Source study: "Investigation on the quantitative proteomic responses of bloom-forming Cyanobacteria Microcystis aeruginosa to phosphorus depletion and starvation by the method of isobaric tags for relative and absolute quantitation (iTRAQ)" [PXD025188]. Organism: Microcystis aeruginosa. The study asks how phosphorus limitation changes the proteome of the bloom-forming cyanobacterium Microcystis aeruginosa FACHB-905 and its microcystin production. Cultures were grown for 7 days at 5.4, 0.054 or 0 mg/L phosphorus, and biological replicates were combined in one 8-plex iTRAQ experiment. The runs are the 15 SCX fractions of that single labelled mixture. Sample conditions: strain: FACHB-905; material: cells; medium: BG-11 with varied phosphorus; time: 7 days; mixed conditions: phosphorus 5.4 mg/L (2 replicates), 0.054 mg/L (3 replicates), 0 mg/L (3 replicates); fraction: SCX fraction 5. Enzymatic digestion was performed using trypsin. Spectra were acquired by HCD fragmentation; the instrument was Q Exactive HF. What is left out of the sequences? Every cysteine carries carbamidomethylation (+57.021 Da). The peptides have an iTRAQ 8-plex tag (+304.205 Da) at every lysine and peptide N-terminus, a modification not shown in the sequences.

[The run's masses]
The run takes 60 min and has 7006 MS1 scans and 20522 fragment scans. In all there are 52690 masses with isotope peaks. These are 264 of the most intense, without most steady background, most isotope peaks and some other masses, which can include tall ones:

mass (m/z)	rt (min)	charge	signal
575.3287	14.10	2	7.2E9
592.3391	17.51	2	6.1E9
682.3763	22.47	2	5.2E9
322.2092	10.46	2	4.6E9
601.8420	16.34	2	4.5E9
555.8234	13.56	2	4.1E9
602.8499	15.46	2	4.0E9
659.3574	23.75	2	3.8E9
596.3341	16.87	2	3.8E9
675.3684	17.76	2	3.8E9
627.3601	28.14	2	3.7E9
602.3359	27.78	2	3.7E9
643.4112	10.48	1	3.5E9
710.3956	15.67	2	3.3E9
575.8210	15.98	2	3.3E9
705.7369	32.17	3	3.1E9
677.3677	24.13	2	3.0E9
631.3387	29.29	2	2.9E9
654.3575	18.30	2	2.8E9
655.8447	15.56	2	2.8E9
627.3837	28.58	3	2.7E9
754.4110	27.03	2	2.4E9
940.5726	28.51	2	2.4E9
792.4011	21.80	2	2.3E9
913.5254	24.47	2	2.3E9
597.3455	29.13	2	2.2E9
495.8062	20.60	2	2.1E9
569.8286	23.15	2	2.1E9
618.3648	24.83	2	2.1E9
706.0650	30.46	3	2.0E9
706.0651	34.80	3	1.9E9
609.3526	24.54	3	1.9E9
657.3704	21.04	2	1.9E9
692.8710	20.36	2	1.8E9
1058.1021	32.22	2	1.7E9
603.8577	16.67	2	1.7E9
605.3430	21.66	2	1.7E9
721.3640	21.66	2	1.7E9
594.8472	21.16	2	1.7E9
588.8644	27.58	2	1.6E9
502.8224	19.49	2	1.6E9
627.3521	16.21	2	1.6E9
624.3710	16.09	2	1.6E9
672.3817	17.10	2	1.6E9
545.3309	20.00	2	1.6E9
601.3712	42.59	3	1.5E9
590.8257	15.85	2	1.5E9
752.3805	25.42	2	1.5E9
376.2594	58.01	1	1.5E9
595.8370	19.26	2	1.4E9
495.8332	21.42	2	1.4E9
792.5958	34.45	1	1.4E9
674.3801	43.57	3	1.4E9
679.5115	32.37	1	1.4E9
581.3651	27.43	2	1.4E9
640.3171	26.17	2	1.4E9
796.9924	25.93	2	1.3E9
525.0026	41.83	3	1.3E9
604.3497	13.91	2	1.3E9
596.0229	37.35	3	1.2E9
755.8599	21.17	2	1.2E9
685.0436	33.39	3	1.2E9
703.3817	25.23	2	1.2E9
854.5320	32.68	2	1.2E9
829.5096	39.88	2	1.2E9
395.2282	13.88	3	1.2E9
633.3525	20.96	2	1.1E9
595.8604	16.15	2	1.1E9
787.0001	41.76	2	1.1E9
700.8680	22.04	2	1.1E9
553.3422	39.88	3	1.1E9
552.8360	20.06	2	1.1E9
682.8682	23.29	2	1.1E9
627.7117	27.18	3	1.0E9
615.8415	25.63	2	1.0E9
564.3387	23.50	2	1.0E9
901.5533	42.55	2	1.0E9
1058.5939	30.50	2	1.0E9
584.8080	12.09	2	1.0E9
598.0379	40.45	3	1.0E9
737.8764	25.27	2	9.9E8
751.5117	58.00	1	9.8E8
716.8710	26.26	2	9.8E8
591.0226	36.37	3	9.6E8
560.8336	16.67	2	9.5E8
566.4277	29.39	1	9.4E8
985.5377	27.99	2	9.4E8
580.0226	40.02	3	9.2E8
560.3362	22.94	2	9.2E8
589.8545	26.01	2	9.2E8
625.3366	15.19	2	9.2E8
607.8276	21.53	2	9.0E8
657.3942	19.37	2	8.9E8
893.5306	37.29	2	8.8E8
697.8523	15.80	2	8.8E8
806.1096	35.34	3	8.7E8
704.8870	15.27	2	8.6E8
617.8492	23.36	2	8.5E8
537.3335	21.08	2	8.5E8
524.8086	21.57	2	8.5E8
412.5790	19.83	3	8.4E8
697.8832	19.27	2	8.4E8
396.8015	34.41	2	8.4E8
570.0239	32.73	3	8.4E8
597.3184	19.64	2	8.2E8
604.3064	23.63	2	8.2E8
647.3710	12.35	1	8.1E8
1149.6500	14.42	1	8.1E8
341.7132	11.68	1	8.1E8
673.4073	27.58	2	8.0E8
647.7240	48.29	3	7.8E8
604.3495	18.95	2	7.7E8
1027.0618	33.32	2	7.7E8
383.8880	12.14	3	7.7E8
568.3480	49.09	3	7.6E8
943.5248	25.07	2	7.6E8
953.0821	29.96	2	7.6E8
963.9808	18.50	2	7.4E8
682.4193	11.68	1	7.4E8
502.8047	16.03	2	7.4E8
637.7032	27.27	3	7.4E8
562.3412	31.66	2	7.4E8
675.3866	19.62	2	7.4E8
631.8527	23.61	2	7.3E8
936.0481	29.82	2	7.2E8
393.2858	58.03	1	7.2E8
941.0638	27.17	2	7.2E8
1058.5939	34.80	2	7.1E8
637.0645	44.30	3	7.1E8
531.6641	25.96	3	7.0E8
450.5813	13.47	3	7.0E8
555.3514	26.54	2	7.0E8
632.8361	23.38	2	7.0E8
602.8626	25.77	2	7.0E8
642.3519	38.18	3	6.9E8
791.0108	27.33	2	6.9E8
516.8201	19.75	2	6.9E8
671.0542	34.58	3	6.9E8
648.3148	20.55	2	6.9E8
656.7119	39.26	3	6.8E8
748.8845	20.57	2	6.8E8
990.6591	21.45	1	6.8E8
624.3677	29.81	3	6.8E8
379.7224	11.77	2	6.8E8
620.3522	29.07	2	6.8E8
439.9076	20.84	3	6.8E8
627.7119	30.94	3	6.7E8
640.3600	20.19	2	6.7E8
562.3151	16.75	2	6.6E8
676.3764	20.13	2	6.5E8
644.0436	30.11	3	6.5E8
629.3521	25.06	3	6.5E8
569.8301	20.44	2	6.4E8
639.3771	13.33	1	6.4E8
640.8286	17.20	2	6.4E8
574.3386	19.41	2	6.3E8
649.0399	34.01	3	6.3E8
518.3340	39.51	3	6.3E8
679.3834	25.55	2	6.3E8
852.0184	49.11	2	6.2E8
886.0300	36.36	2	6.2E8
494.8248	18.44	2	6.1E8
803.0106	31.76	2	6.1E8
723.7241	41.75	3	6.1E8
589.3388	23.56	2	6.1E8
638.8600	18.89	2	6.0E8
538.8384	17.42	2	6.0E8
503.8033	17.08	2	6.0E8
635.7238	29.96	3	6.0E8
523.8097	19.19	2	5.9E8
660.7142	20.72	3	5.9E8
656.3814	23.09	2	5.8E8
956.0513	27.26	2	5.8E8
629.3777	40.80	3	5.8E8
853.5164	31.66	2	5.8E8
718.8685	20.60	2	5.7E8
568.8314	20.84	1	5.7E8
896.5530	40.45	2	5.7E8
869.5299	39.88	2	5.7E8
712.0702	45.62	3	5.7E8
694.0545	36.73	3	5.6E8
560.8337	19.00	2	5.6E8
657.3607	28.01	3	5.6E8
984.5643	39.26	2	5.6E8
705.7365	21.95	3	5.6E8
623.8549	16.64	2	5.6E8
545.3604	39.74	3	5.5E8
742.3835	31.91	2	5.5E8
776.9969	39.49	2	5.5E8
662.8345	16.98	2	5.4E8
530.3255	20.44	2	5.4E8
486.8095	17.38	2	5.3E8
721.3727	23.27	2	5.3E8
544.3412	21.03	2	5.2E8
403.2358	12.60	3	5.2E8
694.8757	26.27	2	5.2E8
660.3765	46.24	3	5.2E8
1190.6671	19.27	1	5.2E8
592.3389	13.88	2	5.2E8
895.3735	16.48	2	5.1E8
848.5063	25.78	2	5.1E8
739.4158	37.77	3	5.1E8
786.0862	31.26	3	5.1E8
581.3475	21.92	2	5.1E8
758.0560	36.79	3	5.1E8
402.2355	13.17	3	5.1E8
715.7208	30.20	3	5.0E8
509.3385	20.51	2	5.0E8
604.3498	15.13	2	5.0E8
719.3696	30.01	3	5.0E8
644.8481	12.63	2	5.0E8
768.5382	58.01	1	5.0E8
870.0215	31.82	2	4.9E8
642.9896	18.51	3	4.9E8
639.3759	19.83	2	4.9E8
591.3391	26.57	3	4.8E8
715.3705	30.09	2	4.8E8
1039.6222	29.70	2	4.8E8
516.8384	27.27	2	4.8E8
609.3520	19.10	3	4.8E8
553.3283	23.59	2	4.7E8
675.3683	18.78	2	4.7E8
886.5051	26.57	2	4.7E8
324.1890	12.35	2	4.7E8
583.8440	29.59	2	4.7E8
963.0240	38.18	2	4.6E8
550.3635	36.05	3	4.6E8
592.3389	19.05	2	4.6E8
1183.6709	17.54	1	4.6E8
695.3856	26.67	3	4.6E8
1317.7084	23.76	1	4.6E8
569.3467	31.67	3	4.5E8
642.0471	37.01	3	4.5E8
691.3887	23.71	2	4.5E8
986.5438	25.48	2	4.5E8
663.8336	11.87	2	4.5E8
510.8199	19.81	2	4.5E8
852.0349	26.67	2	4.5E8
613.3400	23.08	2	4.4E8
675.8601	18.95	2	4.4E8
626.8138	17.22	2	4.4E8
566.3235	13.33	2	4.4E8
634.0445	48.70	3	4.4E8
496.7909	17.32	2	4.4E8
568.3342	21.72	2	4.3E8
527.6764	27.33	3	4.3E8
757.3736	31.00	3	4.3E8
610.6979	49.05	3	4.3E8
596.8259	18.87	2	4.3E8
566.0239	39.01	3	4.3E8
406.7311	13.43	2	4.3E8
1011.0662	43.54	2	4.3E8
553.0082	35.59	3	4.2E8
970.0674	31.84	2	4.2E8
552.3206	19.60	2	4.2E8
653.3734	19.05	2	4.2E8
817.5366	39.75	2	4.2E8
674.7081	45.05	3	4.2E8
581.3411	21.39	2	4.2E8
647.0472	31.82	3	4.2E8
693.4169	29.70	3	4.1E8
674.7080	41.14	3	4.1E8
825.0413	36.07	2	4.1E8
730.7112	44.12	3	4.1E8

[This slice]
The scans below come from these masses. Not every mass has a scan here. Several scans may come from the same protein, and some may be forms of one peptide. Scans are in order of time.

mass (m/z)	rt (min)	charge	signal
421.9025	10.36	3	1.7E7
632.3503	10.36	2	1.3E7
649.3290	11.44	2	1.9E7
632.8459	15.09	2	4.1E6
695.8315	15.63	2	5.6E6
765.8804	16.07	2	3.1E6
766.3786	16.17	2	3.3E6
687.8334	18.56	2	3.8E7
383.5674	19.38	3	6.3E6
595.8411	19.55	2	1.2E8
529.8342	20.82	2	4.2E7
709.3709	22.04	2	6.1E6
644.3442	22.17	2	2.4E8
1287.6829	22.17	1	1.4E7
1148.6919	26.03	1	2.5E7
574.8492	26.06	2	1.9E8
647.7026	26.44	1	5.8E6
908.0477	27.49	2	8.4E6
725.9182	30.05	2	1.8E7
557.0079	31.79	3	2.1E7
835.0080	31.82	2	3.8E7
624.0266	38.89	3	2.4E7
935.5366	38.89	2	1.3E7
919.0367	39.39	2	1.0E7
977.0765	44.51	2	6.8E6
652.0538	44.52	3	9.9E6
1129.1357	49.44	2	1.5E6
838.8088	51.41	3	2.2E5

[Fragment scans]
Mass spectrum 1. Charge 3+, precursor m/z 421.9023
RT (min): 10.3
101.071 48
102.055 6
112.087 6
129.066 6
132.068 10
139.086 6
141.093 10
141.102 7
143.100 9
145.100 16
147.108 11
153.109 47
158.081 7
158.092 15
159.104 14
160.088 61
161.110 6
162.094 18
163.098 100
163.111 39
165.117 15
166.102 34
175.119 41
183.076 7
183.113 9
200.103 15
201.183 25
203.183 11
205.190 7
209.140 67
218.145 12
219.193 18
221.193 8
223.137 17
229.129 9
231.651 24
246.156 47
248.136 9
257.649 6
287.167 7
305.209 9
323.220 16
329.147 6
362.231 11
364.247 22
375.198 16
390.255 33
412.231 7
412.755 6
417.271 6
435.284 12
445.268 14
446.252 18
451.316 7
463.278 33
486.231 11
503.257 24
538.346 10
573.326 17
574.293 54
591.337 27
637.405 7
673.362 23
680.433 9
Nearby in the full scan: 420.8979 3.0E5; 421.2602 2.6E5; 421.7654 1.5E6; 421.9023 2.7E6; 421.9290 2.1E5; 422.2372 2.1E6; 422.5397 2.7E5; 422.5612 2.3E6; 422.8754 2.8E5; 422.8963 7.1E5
Annotation: 574.293 = y5 | 101.071 = immonium Q | 246.156 = y2 | 175.119 = y1 | 463.278 = b2 | 591.337 = b3 | 503.257 = y4 | 673.362 = y6 | 364.247 = a1 | 573.326 = b3-H2O | 375.198 = y3 | 158.092 = y1-NH3 | 445.268 = b2-H2O | 435.284 = a2 | 486.231 = y4-NH3 | 229.129 = y2-NH3 | 329.147 = int(AQE) | 112.087 = immonium R-NH3 | 102.055 = immonium E
Top hit: SAQVAQEAR
Estimated confidence: very strong
Source protein: Phycocyanin alpha phycocyanobilin lyase related protein (nblB, B0JU62)

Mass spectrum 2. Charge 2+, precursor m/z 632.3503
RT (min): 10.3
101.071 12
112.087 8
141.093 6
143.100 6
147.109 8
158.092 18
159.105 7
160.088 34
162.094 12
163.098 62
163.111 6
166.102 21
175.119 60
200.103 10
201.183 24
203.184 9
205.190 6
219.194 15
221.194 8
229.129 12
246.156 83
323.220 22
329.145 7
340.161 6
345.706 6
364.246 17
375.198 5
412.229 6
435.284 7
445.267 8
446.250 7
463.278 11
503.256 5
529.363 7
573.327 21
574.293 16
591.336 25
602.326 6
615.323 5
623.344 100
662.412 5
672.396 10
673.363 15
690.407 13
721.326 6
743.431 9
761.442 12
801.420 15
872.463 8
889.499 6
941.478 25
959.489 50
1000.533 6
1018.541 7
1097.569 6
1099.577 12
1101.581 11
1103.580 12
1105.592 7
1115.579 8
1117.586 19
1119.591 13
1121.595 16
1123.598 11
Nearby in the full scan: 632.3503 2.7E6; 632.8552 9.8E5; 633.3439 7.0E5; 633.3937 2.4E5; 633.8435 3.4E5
The same neutral mass as scan 1, in a different charge state and at about the same time. Shared peaks include that scan's b2, b3, y1, y2, y3, y4, y5 and y6.
Annotation: 623.344 = precursor-H2O(2+) | 246.156 = y2 | 175.119 = y1 | 591.336 = b3 | 573.327 = b3-H2O | 158.092 = y1-NH3 | 364.246 = a1 | 574.293 = y5 | 801.420 = y7 | 673.363 = y6 | 690.407 = b4 | 761.442 = b5 | 229.129 = y2-NH3 | 101.071 = immonium Q | 463.278 = b2 | 200.103 = int(AQ) | 672.396 = b4-H2O | 743.431 = b5-H2O | 872.463 = y8 | 445.267 = b2-H2O | 112.087 = immonium R-NH3 | 1018.541 = b7 | 435.284 = a2 | 329.145 = int(AQE) | 889.499 = b6 | 1000.533 = b7-H2O | 503.256 = y4 | 375.198 = y3 | 662.412 = a4
Top hit: SAQVAQEAR
Estimated confidence: very strong
Source protein: Phycocyanin alpha phycocyanobilin lyase related protein (nblB, B0JU62)

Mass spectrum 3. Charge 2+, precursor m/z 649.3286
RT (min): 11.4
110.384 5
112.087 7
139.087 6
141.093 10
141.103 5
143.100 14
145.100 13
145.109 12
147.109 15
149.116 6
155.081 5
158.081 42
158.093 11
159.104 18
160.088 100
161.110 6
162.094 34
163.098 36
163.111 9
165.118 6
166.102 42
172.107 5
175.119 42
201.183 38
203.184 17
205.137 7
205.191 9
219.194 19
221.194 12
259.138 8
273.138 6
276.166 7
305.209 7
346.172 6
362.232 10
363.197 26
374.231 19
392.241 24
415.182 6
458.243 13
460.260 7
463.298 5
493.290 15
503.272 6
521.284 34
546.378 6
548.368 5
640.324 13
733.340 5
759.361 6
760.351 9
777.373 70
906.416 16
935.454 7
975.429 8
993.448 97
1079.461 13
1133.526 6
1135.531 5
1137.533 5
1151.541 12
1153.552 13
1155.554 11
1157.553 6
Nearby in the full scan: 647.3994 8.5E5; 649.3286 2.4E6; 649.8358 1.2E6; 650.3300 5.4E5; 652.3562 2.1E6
Annotation: 777.373 = y7 | 175.119 = y1 | 521.284 = b2 | 363.197 = y3 | 392.241 = b1 | 906.416 = y8 | 493.290 = a2 | 640.324 = precursor-H2O(2+) | 158.093 = y1-NH3 | 760.351 = y7-NH3 | 259.138 = y2-NH3 | 112.087 = immonium R-NH3 | 276.166 = y2 | 935.454 = b6 | 759.361 = y7-H2O | 503.272 = b2-H2O | 346.172 = y3-NH3 | 415.182 = int(Q[+0.9840]PTS)
Top hit: SQ[+0.9840]PTSESTR
Estimated confidence: very strong
Source protein: SH3b domain-containing protein (MAE_20050, B0JXK0)

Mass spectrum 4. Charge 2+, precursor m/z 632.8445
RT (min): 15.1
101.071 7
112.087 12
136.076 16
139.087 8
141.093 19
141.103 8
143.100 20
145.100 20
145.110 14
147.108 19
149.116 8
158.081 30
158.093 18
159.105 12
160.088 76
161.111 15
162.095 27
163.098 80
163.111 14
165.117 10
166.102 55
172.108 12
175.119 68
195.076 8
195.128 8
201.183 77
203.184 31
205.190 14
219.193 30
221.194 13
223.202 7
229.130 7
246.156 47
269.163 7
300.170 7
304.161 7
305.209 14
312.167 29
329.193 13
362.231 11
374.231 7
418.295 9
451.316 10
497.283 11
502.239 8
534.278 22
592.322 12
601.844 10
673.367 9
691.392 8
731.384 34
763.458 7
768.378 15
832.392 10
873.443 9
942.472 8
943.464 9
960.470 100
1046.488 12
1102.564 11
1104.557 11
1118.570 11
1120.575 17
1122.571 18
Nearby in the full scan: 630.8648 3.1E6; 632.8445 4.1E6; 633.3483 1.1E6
Relative to scan 2, this peptide measures about 0.99 Da heavier. Shared peaks include that scan's y1, y2 and y6. Shifted by that mass: scan 2's b3 to 592.322, b4 to 691.392, y8 to 873.443.
Annotation: 175.119 = y1 | 246.156 = y2 | 158.093 = y1-NH3 | 592.322 = b3 | 112.087 = immonium R-NH3 | 873.443 = y8 | 673.367 = y6 | 691.392 = b4 | 229.130 = y2-NH3 | 101.071 = immonium Q
Top hit: SAQ[+0.9840]VAQEAR
Estimated confidence: moderate
Source protein: Phycocyanin alpha phycocyanobilin lyase related protein (nblB, B0JU62), if the peptide is right

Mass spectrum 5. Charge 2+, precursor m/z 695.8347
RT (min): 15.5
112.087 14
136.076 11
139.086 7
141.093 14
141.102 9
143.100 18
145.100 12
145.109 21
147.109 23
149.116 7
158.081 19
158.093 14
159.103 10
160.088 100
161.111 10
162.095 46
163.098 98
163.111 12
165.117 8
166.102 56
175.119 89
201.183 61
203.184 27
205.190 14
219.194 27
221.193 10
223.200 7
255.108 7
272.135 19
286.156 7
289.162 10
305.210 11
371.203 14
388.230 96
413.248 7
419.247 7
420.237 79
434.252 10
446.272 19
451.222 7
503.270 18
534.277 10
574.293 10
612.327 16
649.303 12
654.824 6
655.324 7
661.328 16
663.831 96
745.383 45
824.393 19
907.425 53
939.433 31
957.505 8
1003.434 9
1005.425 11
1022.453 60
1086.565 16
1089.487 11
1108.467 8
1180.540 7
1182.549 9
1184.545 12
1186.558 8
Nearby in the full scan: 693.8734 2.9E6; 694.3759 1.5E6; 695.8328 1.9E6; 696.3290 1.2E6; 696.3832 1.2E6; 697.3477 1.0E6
Annotation: 663.831 = precursor-CH4SO(2+) | 388.230 = y3 | 175.119 = y1 | 420.237 = b1 | 907.425 = y8-CH4SO | 939.433 = b6-CH4SO | 824.393 = y7 | 272.135 = y2-NH3 | 661.328 = y6 | 112.087 = immonium R-NH3 | 158.093 = y1-NH3 | 371.203 = y3-NH3 | 136.076 = immonium Y | 305.210 = tag ion | 289.162 = y2 | 574.293 = y5 | 1003.434 = b6
Top hit: DM[+15.9949]YSADVNR
Estimated confidence: strong
Source protein: Ribonuclease E (rne, B0JV08)

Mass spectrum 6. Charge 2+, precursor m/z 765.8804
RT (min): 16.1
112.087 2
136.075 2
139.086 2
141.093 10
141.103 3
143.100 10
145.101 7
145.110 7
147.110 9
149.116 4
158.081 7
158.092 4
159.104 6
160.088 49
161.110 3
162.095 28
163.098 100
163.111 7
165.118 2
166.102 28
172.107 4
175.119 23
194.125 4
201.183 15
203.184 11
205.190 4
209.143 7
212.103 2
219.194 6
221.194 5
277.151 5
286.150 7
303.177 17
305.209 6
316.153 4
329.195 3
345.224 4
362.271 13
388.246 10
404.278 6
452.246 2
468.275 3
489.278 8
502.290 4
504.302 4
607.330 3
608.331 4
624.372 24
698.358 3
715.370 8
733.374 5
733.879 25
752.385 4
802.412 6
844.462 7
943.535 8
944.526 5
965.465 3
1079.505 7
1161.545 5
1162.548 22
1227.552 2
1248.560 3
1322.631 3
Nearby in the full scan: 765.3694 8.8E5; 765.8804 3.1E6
Annotation: 733.879 = precursor-CH4SO(2+) | 175.119 = y1 | 303.177 = y2 | 715.370 = y6 | 489.278 = y4 | 286.150 = y2-NH3 | 1079.505 = y9 | 802.412 = y7 | 305.209 = tag ion | 502.290 = b2-CH4SO | 158.092 = y1-NH3 | 752.385 = b4-CH4SO | 965.465 = y8 | 136.075 = immonium Y | 112.087 = immonium R-NH3 | 452.246 = b1
Top hit: M[+15.9949]NYSPESVQR
Estimated confidence: strong
Source protein: Phycocyanin alpha phycocyanobilin lyase related protein (nblB, B0JU62)

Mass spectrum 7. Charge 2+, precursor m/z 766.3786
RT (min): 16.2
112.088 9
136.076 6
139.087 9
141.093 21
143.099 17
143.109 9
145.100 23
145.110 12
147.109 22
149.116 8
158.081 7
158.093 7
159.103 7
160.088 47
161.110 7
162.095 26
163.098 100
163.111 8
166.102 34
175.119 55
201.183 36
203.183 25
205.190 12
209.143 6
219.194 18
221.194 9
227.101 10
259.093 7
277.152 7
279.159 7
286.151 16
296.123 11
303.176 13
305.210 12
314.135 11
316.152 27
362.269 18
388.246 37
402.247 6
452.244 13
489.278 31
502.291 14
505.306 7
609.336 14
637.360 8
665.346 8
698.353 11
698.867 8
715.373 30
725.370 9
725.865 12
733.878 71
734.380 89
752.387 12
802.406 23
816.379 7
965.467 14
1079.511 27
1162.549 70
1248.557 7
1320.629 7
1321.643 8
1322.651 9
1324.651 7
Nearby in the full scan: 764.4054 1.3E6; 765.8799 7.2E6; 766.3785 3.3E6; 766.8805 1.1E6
Annotation: 734.380 = precursor-CH4SO(2+) M+1 | 733.878 = precursor-CH4SO(2+) | 175.119 = y1 | 489.278 = y4 | 715.373 = y6 | 316.152 = int(ESV) | 1079.511 = y9 | 802.406 = y7 | 286.151 = y2-NH3 | 965.467 = y8 | 502.291 = b2-CH4SO | 303.176 = y2 | 452.244 = b1 | 752.387 = b4-CH4SO | 305.210 = tag ion | 698.353 = y6-NH3 | 296.123 = int(SPE-H2O) | 314.135 = int(SPE) | 112.088 = immonium R-NH3 | 158.093 = y1-NH3 | 816.379 = b4 | 402.247 = y3 | 136.076 = immonium Y
Top hit: M[+15.9949]NYSPESVQR selected as M+1
Estimated confidence: very strong
Source protein: Phycocyanin alpha phycocyanobilin lyase related protein (nblB, B0JU62)

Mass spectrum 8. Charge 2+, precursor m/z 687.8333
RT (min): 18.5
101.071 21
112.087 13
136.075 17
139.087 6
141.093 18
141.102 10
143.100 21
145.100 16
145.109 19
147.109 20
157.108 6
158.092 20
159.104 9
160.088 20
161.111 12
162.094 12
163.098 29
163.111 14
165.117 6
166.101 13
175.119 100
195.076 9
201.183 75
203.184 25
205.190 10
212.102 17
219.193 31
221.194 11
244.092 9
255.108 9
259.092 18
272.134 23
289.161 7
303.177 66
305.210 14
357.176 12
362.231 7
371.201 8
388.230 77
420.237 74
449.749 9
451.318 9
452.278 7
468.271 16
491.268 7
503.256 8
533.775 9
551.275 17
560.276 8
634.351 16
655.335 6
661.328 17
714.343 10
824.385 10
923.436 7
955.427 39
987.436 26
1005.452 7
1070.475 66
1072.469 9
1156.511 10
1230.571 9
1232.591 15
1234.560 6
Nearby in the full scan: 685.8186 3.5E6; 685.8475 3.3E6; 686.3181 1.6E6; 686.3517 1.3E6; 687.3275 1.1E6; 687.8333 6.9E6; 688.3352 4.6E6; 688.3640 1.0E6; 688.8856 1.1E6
Compared with scan 5, the neutral mass is about 16.00 Da lighter. Recurring here: scan 5's b1, y1, y2, y3, y6 and y7. Shifted by that mass: that scan's b6 to 987.436.
Annotation: 175.119 = y1 | 388.230 = y3 | 420.237 = b1 | 955.427 = y8 | 987.436 = b6 | 272.134 = y2-NH3 | 158.092 = y1-NH3 | 136.075 = immonium Y | 661.328 = y6 | 551.275 = b2 | 305.210 = tag ion | 112.087 = immonium R-NH3 | 824.385 = y7 | 714.343 = b3 | 371.201 = y3-NH3 | 503.256 = y4 | 289.161 = y2 | 157.108 = y1-H2O
Top hit: DMYSADVNR
Estimated confidence: very strong
Source protein: Ribonuclease E (rne, B0JV08)

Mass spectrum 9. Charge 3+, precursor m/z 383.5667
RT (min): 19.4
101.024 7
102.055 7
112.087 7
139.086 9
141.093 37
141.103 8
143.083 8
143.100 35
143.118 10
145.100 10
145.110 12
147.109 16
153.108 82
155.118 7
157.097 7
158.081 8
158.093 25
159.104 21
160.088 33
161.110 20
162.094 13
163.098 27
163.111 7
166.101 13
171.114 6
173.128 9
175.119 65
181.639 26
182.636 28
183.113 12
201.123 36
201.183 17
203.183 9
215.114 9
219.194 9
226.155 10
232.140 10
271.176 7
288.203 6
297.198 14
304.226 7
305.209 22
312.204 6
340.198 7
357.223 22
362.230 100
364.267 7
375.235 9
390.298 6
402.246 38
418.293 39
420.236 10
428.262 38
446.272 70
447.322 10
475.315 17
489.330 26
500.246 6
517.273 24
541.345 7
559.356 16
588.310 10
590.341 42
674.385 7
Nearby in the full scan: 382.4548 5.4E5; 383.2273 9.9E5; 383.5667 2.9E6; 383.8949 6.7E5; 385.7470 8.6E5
Annotation: 362.230 = b1 | 446.272 = y4 | 175.119 = y1 | 590.341 = b3 | 428.262 = y4-H2O | 158.093 = y1-NH3 | 357.223 = y3-H2O | 475.315 = b2 | 559.356 = y5 | 447.322 = a2 | 375.235 = y3 | 112.087 = immonium R-NH3 | 674.385 = y6 | 541.345 = y5-H2O | 271.176 = y2-NH3 | 288.203 = y2
Top hit: GLDIASIR
Estimated confidence: very strong
Source protein: Glutamate dehydrogenase (gdhA, B0JQI9)

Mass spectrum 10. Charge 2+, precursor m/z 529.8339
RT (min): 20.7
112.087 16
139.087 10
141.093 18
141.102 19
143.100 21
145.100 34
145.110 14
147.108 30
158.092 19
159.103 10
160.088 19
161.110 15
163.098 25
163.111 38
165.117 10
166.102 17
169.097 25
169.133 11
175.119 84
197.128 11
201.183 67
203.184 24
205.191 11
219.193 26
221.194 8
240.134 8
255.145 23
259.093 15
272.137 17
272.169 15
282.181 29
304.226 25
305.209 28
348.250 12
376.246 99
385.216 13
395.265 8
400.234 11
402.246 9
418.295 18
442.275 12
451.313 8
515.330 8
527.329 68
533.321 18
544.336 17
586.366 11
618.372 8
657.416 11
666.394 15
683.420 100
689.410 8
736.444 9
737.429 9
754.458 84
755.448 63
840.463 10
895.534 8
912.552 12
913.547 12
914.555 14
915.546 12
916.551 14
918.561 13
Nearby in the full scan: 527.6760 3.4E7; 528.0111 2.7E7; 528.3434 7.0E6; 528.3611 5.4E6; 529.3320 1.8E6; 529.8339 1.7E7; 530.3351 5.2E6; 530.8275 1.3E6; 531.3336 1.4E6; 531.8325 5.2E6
Annotation: 683.420 = y6 | 376.246 = b1 | 175.119 = y1 | 282.181 = int(PAL) | 158.092 = y1-NH3 | 272.137 = y2-NH3 | 544.336 = b3 | 112.087 = immonium R-NH3 | 666.394 = y6-NH3 | 385.216 = y3-NH3 | 348.250 = a1 | 586.366 = y5 | 657.416 = b4 | 402.246 = y3 | 515.330 = y4 | 395.265 = int(PALL)
Top hit: APALLNR
Estimated confidence: very strong
Source protein: Ribonuclease E (rne, B0JV08)

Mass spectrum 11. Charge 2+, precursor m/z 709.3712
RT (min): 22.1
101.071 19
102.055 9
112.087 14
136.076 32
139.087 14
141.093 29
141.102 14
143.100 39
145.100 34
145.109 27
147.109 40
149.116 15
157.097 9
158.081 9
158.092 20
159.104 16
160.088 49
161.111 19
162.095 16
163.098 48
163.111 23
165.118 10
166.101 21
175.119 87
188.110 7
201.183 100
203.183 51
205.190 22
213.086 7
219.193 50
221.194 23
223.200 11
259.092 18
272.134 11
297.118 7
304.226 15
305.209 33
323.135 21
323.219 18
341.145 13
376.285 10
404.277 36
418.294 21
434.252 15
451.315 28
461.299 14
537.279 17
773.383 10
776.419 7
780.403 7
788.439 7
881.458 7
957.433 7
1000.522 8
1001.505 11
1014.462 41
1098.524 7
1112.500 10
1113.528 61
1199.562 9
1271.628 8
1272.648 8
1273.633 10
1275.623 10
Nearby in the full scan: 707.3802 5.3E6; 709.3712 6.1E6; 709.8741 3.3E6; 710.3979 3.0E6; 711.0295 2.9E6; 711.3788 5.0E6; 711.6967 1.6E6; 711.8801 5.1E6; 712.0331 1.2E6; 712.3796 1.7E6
Annotation: 175.119 = y1 | 1014.462 = y8 | 404.277 = b1 | 305.209 = tag ion | 136.076 = immonium Y | 158.092 = y1-NH3 | 101.071 = immonium Q | 537.279 = y4 | 112.087 = immonium R-NH3 | 461.299 = b2 | 272.134 = y2-NH3 | 376.285 = a1 | 102.055 = immonium E | 957.433 = y7 | 881.458 = b5
Top hit: VGYQEFTNR
Estimated confidence: very strong
Source protein: Replication protein RepU (MAE_46590, B0JUN3)

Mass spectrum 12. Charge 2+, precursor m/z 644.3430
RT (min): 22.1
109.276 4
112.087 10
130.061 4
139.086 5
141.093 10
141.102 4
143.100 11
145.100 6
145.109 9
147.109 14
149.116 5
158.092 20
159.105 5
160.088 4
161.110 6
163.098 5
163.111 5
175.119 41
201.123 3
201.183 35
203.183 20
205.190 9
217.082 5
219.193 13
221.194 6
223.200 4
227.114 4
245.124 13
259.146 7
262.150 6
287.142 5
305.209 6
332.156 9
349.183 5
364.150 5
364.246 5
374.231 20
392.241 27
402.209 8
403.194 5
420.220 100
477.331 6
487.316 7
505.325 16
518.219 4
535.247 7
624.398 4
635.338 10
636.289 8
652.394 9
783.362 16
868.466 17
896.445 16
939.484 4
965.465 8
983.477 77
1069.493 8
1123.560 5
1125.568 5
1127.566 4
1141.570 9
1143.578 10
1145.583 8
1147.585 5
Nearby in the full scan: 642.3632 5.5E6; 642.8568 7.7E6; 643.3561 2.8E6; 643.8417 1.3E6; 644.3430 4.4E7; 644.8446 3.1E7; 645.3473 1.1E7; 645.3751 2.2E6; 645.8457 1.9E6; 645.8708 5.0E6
Annotation: 420.220 = y4 | 175.119 = y1 | 392.241 = b1 | 158.092 = y1-NH3 | 868.466 = b5 | 783.362 = y7 | 896.445 = y8 | 505.325 = b2 | 245.124 = y2-NH3 | 635.338 = precursor-H2O(2+) | 112.087 = immonium R-NH3 | 652.394 = b3 | 332.156 = y3-NH3 | 636.289 = y6 | 402.209 = y4-H2O | 535.247 = y5 | 487.316 = b2-H2O | 477.331 = a2 | 262.150 = y2 | 349.183 = y3 | 403.194 = y4-NH3 | 364.150 = int(FTD) | 217.082 = int(TD) | 364.246 = a1 | 624.398 = a3 | 518.219 = y5-NH3
Top hit: SLFTDASSR
Estimated confidence: very strong
Source protein: Glutamate dehydrogenase (gdhA, B0JQI9)

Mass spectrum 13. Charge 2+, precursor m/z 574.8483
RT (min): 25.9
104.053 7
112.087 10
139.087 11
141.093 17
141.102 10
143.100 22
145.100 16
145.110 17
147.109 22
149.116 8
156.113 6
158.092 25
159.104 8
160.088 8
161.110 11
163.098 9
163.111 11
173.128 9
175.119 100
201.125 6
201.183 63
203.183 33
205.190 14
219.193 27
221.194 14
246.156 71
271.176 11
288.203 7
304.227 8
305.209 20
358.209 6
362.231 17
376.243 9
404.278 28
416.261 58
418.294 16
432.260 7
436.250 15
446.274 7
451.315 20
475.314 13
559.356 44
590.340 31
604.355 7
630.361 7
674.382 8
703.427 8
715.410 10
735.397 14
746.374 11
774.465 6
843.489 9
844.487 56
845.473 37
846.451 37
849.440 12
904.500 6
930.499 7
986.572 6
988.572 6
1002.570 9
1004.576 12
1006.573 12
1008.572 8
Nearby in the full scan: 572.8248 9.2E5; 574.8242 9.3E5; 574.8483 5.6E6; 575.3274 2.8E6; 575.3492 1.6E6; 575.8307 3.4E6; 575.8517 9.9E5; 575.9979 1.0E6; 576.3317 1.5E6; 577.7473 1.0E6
The same neutral mass as scan 9, at another charge, but 7 min later. Shared peaks include that scan's b1, b2, b3, y1, y2, y4, y5 and y6.
Annotation: 175.119 = y1 | 559.356 = y5 | 590.340 = b3 | 158.092 = y1-NH3 | 362.231 = b1 | 475.314 = b2 | 271.176 = y2-NH3 | 112.087 = immonium R-NH3 | 843.489 = b6-H2O | 703.427 = b4 | 674.382 = y6 | 288.203 = y2 | 446.274 = y4 | 358.209 = y3-NH3 | 774.465 = b5
Top hit: GLDIASIR
Estimated confidence: very strong
Source protein: Glutamate dehydrogenase (gdhA, B0JQI9)

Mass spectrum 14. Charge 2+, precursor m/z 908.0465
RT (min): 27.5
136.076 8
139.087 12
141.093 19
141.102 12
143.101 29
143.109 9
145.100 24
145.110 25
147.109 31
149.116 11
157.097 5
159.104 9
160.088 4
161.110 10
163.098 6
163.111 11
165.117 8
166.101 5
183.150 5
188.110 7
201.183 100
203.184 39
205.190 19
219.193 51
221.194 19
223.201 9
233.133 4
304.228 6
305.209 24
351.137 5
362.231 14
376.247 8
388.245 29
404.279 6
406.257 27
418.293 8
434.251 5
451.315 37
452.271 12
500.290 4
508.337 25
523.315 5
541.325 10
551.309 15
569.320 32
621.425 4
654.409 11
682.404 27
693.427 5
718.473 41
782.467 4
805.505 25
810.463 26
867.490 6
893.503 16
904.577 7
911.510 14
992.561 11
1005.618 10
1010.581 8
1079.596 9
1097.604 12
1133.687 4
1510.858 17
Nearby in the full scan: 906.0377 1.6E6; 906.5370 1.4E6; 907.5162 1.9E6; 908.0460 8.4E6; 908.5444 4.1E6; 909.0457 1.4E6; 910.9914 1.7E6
Annotation: 718.473 = y4 | 451.315 = y1 | 569.320 = b2 | 406.257 = b1 | 682.404 = b3 | 810.463 = b4 | 508.337 = y2 | 805.505 = y5 | 305.209 = tag ion | 893.503 = b5-H2O | 551.309 = b2-H2O | 911.510 = b5 | 1097.604 = b7 | 992.561 = b6-H2O | 654.409 = a3 | 541.325 = a2 | 1005.618 = y7 | 1079.596 = b7-H2O | 1010.581 = b6 | 136.076 = immonium Y | 904.577 = y6 | 1133.687 = y8 | 621.425 = y3 | 782.467 = a4
Top hit: TYLQTVSPLGK
Estimated confidence: very strong
Source protein: Lipid II isoglutaminyl synthase (glutamine-hydrolyzing) subunit GatD (gatD, B0JHP6)

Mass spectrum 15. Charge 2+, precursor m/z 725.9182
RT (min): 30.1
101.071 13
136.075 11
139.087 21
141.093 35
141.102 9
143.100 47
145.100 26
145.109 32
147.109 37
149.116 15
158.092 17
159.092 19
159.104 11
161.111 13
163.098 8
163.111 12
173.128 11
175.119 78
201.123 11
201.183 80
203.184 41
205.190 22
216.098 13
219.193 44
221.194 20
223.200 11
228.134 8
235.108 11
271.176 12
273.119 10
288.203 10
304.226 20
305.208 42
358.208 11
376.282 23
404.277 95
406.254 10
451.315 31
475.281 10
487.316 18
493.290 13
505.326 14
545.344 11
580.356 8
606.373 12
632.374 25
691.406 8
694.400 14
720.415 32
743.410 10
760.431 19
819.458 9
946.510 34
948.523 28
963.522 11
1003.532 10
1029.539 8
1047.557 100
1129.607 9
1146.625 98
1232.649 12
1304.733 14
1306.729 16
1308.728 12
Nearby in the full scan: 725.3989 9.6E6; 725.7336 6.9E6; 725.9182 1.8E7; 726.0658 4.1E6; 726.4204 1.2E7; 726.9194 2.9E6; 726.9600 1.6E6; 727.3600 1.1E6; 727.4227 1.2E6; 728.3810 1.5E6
Annotation: 1047.557 = y9 | 1146.625 = b8-NH3 | 404.277 = b1 | 175.119 = y1 | 946.510 = y8 | 632.374 = y6 | 376.282 = a1 | 159.092 = immonium W | 760.431 = y7 | 487.316 = b2-H2O | 158.092 = y1-NH3 | 505.326 = b2 | 216.098 = int(QS) | 101.071 = immonium Q | 271.176 = y2-NH3 | 358.208 = y3-NH3 | 963.522 = b6 | 173.128 = int(LS-CO) | 545.344 = y5 | 201.123 = int(LS) | 288.203 = y2 | 743.410 = y7-NH3 | 273.119 = int(QSG) | 819.458 = b4 | 691.406 = b3 | 1029.539 = y9-H2O
Top hit: VTWQSGLSLR
Estimated confidence: very strong
Source protein: SH3b domain-containing protein (MAE_20050, B0JXK0)

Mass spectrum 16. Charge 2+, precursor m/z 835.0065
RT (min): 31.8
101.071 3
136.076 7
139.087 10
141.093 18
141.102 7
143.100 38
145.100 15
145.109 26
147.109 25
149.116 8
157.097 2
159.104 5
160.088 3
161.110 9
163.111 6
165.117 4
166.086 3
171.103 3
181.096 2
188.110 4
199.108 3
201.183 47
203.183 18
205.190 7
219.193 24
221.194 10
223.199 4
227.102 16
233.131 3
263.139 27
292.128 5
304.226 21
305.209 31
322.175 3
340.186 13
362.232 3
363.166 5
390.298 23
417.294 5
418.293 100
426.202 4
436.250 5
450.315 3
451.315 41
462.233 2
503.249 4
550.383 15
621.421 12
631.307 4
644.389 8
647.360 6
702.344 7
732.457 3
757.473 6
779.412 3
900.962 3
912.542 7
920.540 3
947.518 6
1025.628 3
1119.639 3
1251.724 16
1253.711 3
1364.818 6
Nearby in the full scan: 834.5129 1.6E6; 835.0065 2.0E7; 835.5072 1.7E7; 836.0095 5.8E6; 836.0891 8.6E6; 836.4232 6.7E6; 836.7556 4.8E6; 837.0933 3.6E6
Annotation: 418.293 = b1 | 451.315 = y1 | 305.209 = tag ion | 390.298 = a1 | 1251.724 = y8 | 550.383 = y2 | 340.186 = int(PEI) | 621.421 = y3 | 644.389 = b3 | 702.344 = int(PEIYQA) | 912.542 = y5 | 136.076 = immonium Y | 757.473 = b4 | 363.166 = int(YQA) | 503.249 = int(PEIY) | 631.307 = int(PEIYQ) | 1119.639 = b7 | 732.457 = y4-NH3 | 920.540 = b5 | 101.071 = immonium Q | 1025.628 = y6 | 322.175 = int(PEI-H2O) | 462.233 = int(YQAV)
Top hit: LPEIYQAVK
Estimated confidence: very strong
Source protein: UDP-3-O-acylglucosamine N-acyltransferase (lpxD, B0JUA2)

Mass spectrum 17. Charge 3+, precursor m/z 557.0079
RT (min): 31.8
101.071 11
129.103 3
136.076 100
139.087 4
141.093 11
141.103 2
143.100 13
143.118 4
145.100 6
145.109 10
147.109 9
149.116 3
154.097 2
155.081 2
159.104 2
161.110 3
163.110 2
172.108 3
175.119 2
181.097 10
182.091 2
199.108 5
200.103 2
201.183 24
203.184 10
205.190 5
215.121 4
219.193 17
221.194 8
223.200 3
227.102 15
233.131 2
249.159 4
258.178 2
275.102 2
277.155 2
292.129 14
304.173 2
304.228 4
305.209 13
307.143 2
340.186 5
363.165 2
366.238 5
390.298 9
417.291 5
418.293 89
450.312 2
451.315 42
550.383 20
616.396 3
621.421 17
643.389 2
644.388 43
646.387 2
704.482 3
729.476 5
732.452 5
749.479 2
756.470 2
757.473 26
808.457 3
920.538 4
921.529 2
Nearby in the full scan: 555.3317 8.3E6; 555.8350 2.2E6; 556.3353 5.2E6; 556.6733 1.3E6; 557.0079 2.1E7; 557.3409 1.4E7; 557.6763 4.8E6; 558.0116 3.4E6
The same neutral mass as scan 16, in a different charge state and at about the same time. Shared peaks include that scan's b1, b3, b4, b5, y1, y2 and y3.
Annotation: 136.076 = immonium Y | 418.293 = b1 | 644.388 = b3 | 451.315 = y1 | 757.473 = b4 | 550.383 = y2 | 621.421 = y3 | 227.102 = int(PE) | 292.129 = int(YQ) | 305.209 = tag ion | 101.071 = immonium Q | 390.298 = a1 | 732.452 = y4-NH3 | 340.186 = int(PEI) | 729.476 = a4 | 199.108 = int(PE-CO) | 920.538 = b5 | 249.159 = int(IY-CO) | 616.396 = a3 | 172.108 = int(QA-CO) | 363.165 = int(YQA) | 277.155 = int(IY) | 749.479 = y4 | 200.103 = int(QA)
Top hit: LPEIYQAVK
Estimated confidence: very strong
Source protein: UDP-3-O-acylglucosamine N-acyltransferase (lpxD, B0JUA2)

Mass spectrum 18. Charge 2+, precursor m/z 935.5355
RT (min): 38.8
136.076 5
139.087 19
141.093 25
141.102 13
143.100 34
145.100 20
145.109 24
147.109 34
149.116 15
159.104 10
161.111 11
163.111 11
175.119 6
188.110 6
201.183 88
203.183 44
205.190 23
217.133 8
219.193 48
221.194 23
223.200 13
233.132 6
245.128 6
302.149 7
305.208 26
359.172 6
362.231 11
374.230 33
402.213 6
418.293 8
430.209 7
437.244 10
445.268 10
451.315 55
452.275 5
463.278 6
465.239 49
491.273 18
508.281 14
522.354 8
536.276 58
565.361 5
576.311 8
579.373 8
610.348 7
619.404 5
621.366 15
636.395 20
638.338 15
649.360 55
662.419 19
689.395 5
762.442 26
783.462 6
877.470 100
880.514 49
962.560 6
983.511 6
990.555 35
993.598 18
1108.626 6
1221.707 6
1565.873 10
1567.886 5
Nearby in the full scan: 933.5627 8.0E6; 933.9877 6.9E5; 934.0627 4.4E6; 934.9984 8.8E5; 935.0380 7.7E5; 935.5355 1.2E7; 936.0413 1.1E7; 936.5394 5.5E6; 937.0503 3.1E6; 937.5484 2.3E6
Annotation: 877.470 = b5 | 536.276 = b2 | 649.360 = b3 | 451.315 = y1 | 880.514 = y6 | 465.239 = b1 | 990.555 = b6 | 305.208 = tag ion | 762.442 = b4 | 636.395 = y4 | 993.598 = y7 | 621.366 = a3 | 508.281 = a2 | 437.244 = a1 | 522.354 = y2 | 579.373 = y3 | 217.133 = int(PF-CO) | 302.149 = int(PFG) | 430.209 = int(PFGGA) | 245.128 = int(PF) | 359.172 = int(PFGG) | 783.462 = y5 | 1221.707 = y9 | 962.560 = a6 | 1108.626 = y8
Top hit: CALLDLPFGGAK
Estimated confidence: very strong
Source protein: Glutamate dehydrogenase (gdhA, B0JQI9)

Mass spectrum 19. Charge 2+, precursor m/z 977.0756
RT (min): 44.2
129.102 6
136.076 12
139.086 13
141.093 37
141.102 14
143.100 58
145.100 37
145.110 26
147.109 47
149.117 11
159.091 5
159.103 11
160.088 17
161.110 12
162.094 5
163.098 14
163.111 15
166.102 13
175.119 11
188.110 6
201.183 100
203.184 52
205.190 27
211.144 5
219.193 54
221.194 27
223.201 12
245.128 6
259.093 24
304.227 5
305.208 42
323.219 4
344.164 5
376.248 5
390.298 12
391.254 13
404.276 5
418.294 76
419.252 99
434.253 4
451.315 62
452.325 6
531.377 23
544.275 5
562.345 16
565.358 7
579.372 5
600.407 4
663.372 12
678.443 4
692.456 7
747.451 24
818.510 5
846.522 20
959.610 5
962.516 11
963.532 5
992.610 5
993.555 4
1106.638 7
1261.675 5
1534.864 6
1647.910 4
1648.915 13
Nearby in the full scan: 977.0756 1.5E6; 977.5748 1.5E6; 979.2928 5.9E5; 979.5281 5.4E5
Annotation: 419.252 = b1 | 451.315 = y1 | 305.208 = tag ion | 562.345 = y2-NH3 | 391.254 = a1 | 663.372 = b3 | 962.516 = b6 | 692.456 = y3 | 1106.638 = y6 | 1534.864 = y10 | 579.372 = y2 | 159.091 = immonium W | 1261.675 = b8 | 544.275 = int(PFLAD)
Top hit: NPFLADWLIQK
Estimated confidence: strong
Source protein: Lipid II isoglutaminyl synthase (glutamine-hydrolyzing) subunit GatD (gatD, B0JHP6)

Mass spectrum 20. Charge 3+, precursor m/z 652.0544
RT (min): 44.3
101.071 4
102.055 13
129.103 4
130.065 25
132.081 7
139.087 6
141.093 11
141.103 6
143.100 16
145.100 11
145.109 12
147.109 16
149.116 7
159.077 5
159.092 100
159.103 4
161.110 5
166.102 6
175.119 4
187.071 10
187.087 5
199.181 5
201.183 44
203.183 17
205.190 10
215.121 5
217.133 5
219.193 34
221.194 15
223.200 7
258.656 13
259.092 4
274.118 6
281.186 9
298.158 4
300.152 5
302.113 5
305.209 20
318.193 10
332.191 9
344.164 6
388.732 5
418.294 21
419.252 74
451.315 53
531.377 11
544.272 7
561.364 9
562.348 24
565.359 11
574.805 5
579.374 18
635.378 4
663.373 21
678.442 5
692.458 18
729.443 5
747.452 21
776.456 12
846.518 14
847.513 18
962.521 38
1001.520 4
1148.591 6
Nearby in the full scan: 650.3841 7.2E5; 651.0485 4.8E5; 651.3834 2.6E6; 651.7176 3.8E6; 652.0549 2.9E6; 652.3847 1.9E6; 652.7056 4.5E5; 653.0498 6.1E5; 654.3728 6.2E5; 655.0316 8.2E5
Annotation: 159.092 = immonium W | 419.252 = b1 | 451.315 = y1 | 962.521 = b6 | 562.348 = y2-NH3 | 663.373 = b3 | 305.209 = tag ion | 579.374 = y2 | 692.458 = y3 | 776.456 = b4 | 187.071 = int(AD) | 561.364 = y2-H2O | 544.272 = int(PFLAD) | 1148.591 = b7 | 274.118 = int(DW-CO) | 302.113 = int(DW) | 159.077 = int(AD-CO) | 300.152 = int(LAD) | 635.378 = a3 | 101.071 = immonium Q
Top hit: NPFLADWLIQK selected as M+1
Estimated confidence: very strong
Source protein: Lipid II isoglutaminyl synthase (glutamine-hydrolyzing) subunit GatD (gatD, B0JHP6)

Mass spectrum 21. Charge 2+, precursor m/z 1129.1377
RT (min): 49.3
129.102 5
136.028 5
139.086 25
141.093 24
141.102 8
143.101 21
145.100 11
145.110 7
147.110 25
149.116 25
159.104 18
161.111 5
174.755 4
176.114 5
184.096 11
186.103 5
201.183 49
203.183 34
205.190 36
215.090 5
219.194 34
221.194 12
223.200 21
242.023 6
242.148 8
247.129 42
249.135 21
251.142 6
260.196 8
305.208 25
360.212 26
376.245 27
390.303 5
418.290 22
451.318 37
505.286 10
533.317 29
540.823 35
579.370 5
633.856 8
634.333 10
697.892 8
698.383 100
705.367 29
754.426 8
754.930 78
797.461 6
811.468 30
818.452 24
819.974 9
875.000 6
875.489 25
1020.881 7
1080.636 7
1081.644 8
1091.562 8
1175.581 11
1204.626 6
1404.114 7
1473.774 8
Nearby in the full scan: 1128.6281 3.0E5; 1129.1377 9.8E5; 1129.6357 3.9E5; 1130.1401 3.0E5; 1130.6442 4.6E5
Annotation: 451.318 = y1 | 705.367 = b4 | 376.245 = b1 | 305.208 = tag ion | 818.452 = b5 | 1175.581 = b8 | 505.286 = b2 | 634.333 = b3 | 1081.644 = y6 | 579.370 = y2
Top hit: AEEAIIEDLEFLQK selected as M+1
Estimated confidence: strong
Source protein: Ribonuclease E (rne, B0JV08)

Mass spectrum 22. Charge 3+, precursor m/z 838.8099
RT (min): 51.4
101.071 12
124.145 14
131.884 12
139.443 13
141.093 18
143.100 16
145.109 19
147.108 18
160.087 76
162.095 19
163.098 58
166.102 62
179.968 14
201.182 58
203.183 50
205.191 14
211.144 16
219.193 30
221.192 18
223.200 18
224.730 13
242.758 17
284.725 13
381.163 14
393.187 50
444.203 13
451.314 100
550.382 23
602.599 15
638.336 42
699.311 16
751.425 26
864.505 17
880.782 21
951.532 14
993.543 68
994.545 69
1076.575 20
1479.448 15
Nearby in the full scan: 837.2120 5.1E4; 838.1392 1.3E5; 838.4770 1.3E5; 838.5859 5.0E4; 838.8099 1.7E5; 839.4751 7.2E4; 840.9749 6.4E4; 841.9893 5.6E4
Annotation: 451.314 = y1 | 994.545 = b6 M+1 | 993.543 = b6 | 638.336 = b3 | 751.425 = b4 | 550.382 = y2 | 864.505 = b5
Top hit: GFELLEIALNSDNELVK selected as M+2
Estimated confidence: strong
Source protein: Phycocyanin alpha phycocyanobilin lyase related protein (nblB, B0JU62)

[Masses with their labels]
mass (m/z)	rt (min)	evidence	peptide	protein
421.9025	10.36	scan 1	SAQVAQEAR	nblB
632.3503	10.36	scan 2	SAQVAQEAR	nblB
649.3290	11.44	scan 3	SQ[+0.9840]PTSESTR	SH3b domain-containing protein (B0JXK0)
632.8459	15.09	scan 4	SAQ[+0.9840]VAQEAR (uncertain)	nblB, if the peptide is right
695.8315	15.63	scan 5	DM[+15.9949]YSADVNR	rne
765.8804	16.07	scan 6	M[+15.9949]NYSPESVQR	nblB
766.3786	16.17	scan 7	M[+15.9949]NYSPESVQR selected as M+1	nblB
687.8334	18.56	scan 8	DMYSADVNR	rne
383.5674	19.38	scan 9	GLDIASIR	gdhA
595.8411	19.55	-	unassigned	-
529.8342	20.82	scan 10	APALLNR	rne
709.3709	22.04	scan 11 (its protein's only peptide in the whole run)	VGYQEFTNR	Replication protein RepU (B0JUN3) (rests on one peptide)
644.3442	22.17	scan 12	SLFTDASSR	gdhA
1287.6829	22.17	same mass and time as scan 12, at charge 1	SLFTDASSR	gdhA
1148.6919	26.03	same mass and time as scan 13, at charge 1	GLDIASIR	gdhA
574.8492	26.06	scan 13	GLDIASIR	gdhA
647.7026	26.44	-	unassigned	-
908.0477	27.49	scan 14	TYLQTVSPLGK	gatD
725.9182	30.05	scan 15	VTWQSGLSLR	SH3b domain-containing protein (B0JXK0)
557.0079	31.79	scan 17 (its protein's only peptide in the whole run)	LPEIYQAVK	lpxD (rests on one peptide)
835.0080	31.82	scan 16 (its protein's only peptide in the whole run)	LPEIYQAVK	lpxD (rests on one peptide)
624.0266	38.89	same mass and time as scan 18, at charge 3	CALLDLPFGGAK	gdhA
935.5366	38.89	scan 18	CALLDLPFGGAK	gdhA
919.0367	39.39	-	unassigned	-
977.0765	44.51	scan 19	NPFLADWLIQK	gatD
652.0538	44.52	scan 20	NPFLADWLIQK selected as M+1	gatD
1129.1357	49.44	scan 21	AEEAIIEDLEFLQK selected as M+1	rne
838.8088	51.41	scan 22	GFELLEIALNSDNELVK selected as M+2	nblB

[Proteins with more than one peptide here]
- Scans 1, 2, 6, 7 and 22: 3 peptides of Phycocyanin alpha phycocyanobilin lyase related protein (nblB, B0JU62). These scans cover residues 1-10, 133-149 and 207-215 of its 221 residues. Scan 4 may belong here too.
- Scans 3 and 15: 2 peptides of SH3b domain-containing protein (MAE_20050, B0JXK0). These scans cover residues 112-130 of its 173 residues.
- Scans 5, 8, 10 and 21: 3 peptides of Ribonuclease E (rne, B0JV08). These scans cover residues 167-180, 194-200 and 211-219 of its 719 residues.
- Scans 9, 12, 13 and 18: 3 peptides of Glutamate dehydrogenase (gdhA, B0JQI9). These scans cover residues 4-12, 93-104 and 250-257 of its 431 residues.
- Scans 14, 19 and 20: 2 peptides of Lipid II isoglutaminyl synthase (glutamine-hydrolyzing) subunit GatD (gatD, B0JHP6). These scans cover residues 173-183 and 217-227 of its 267 residues.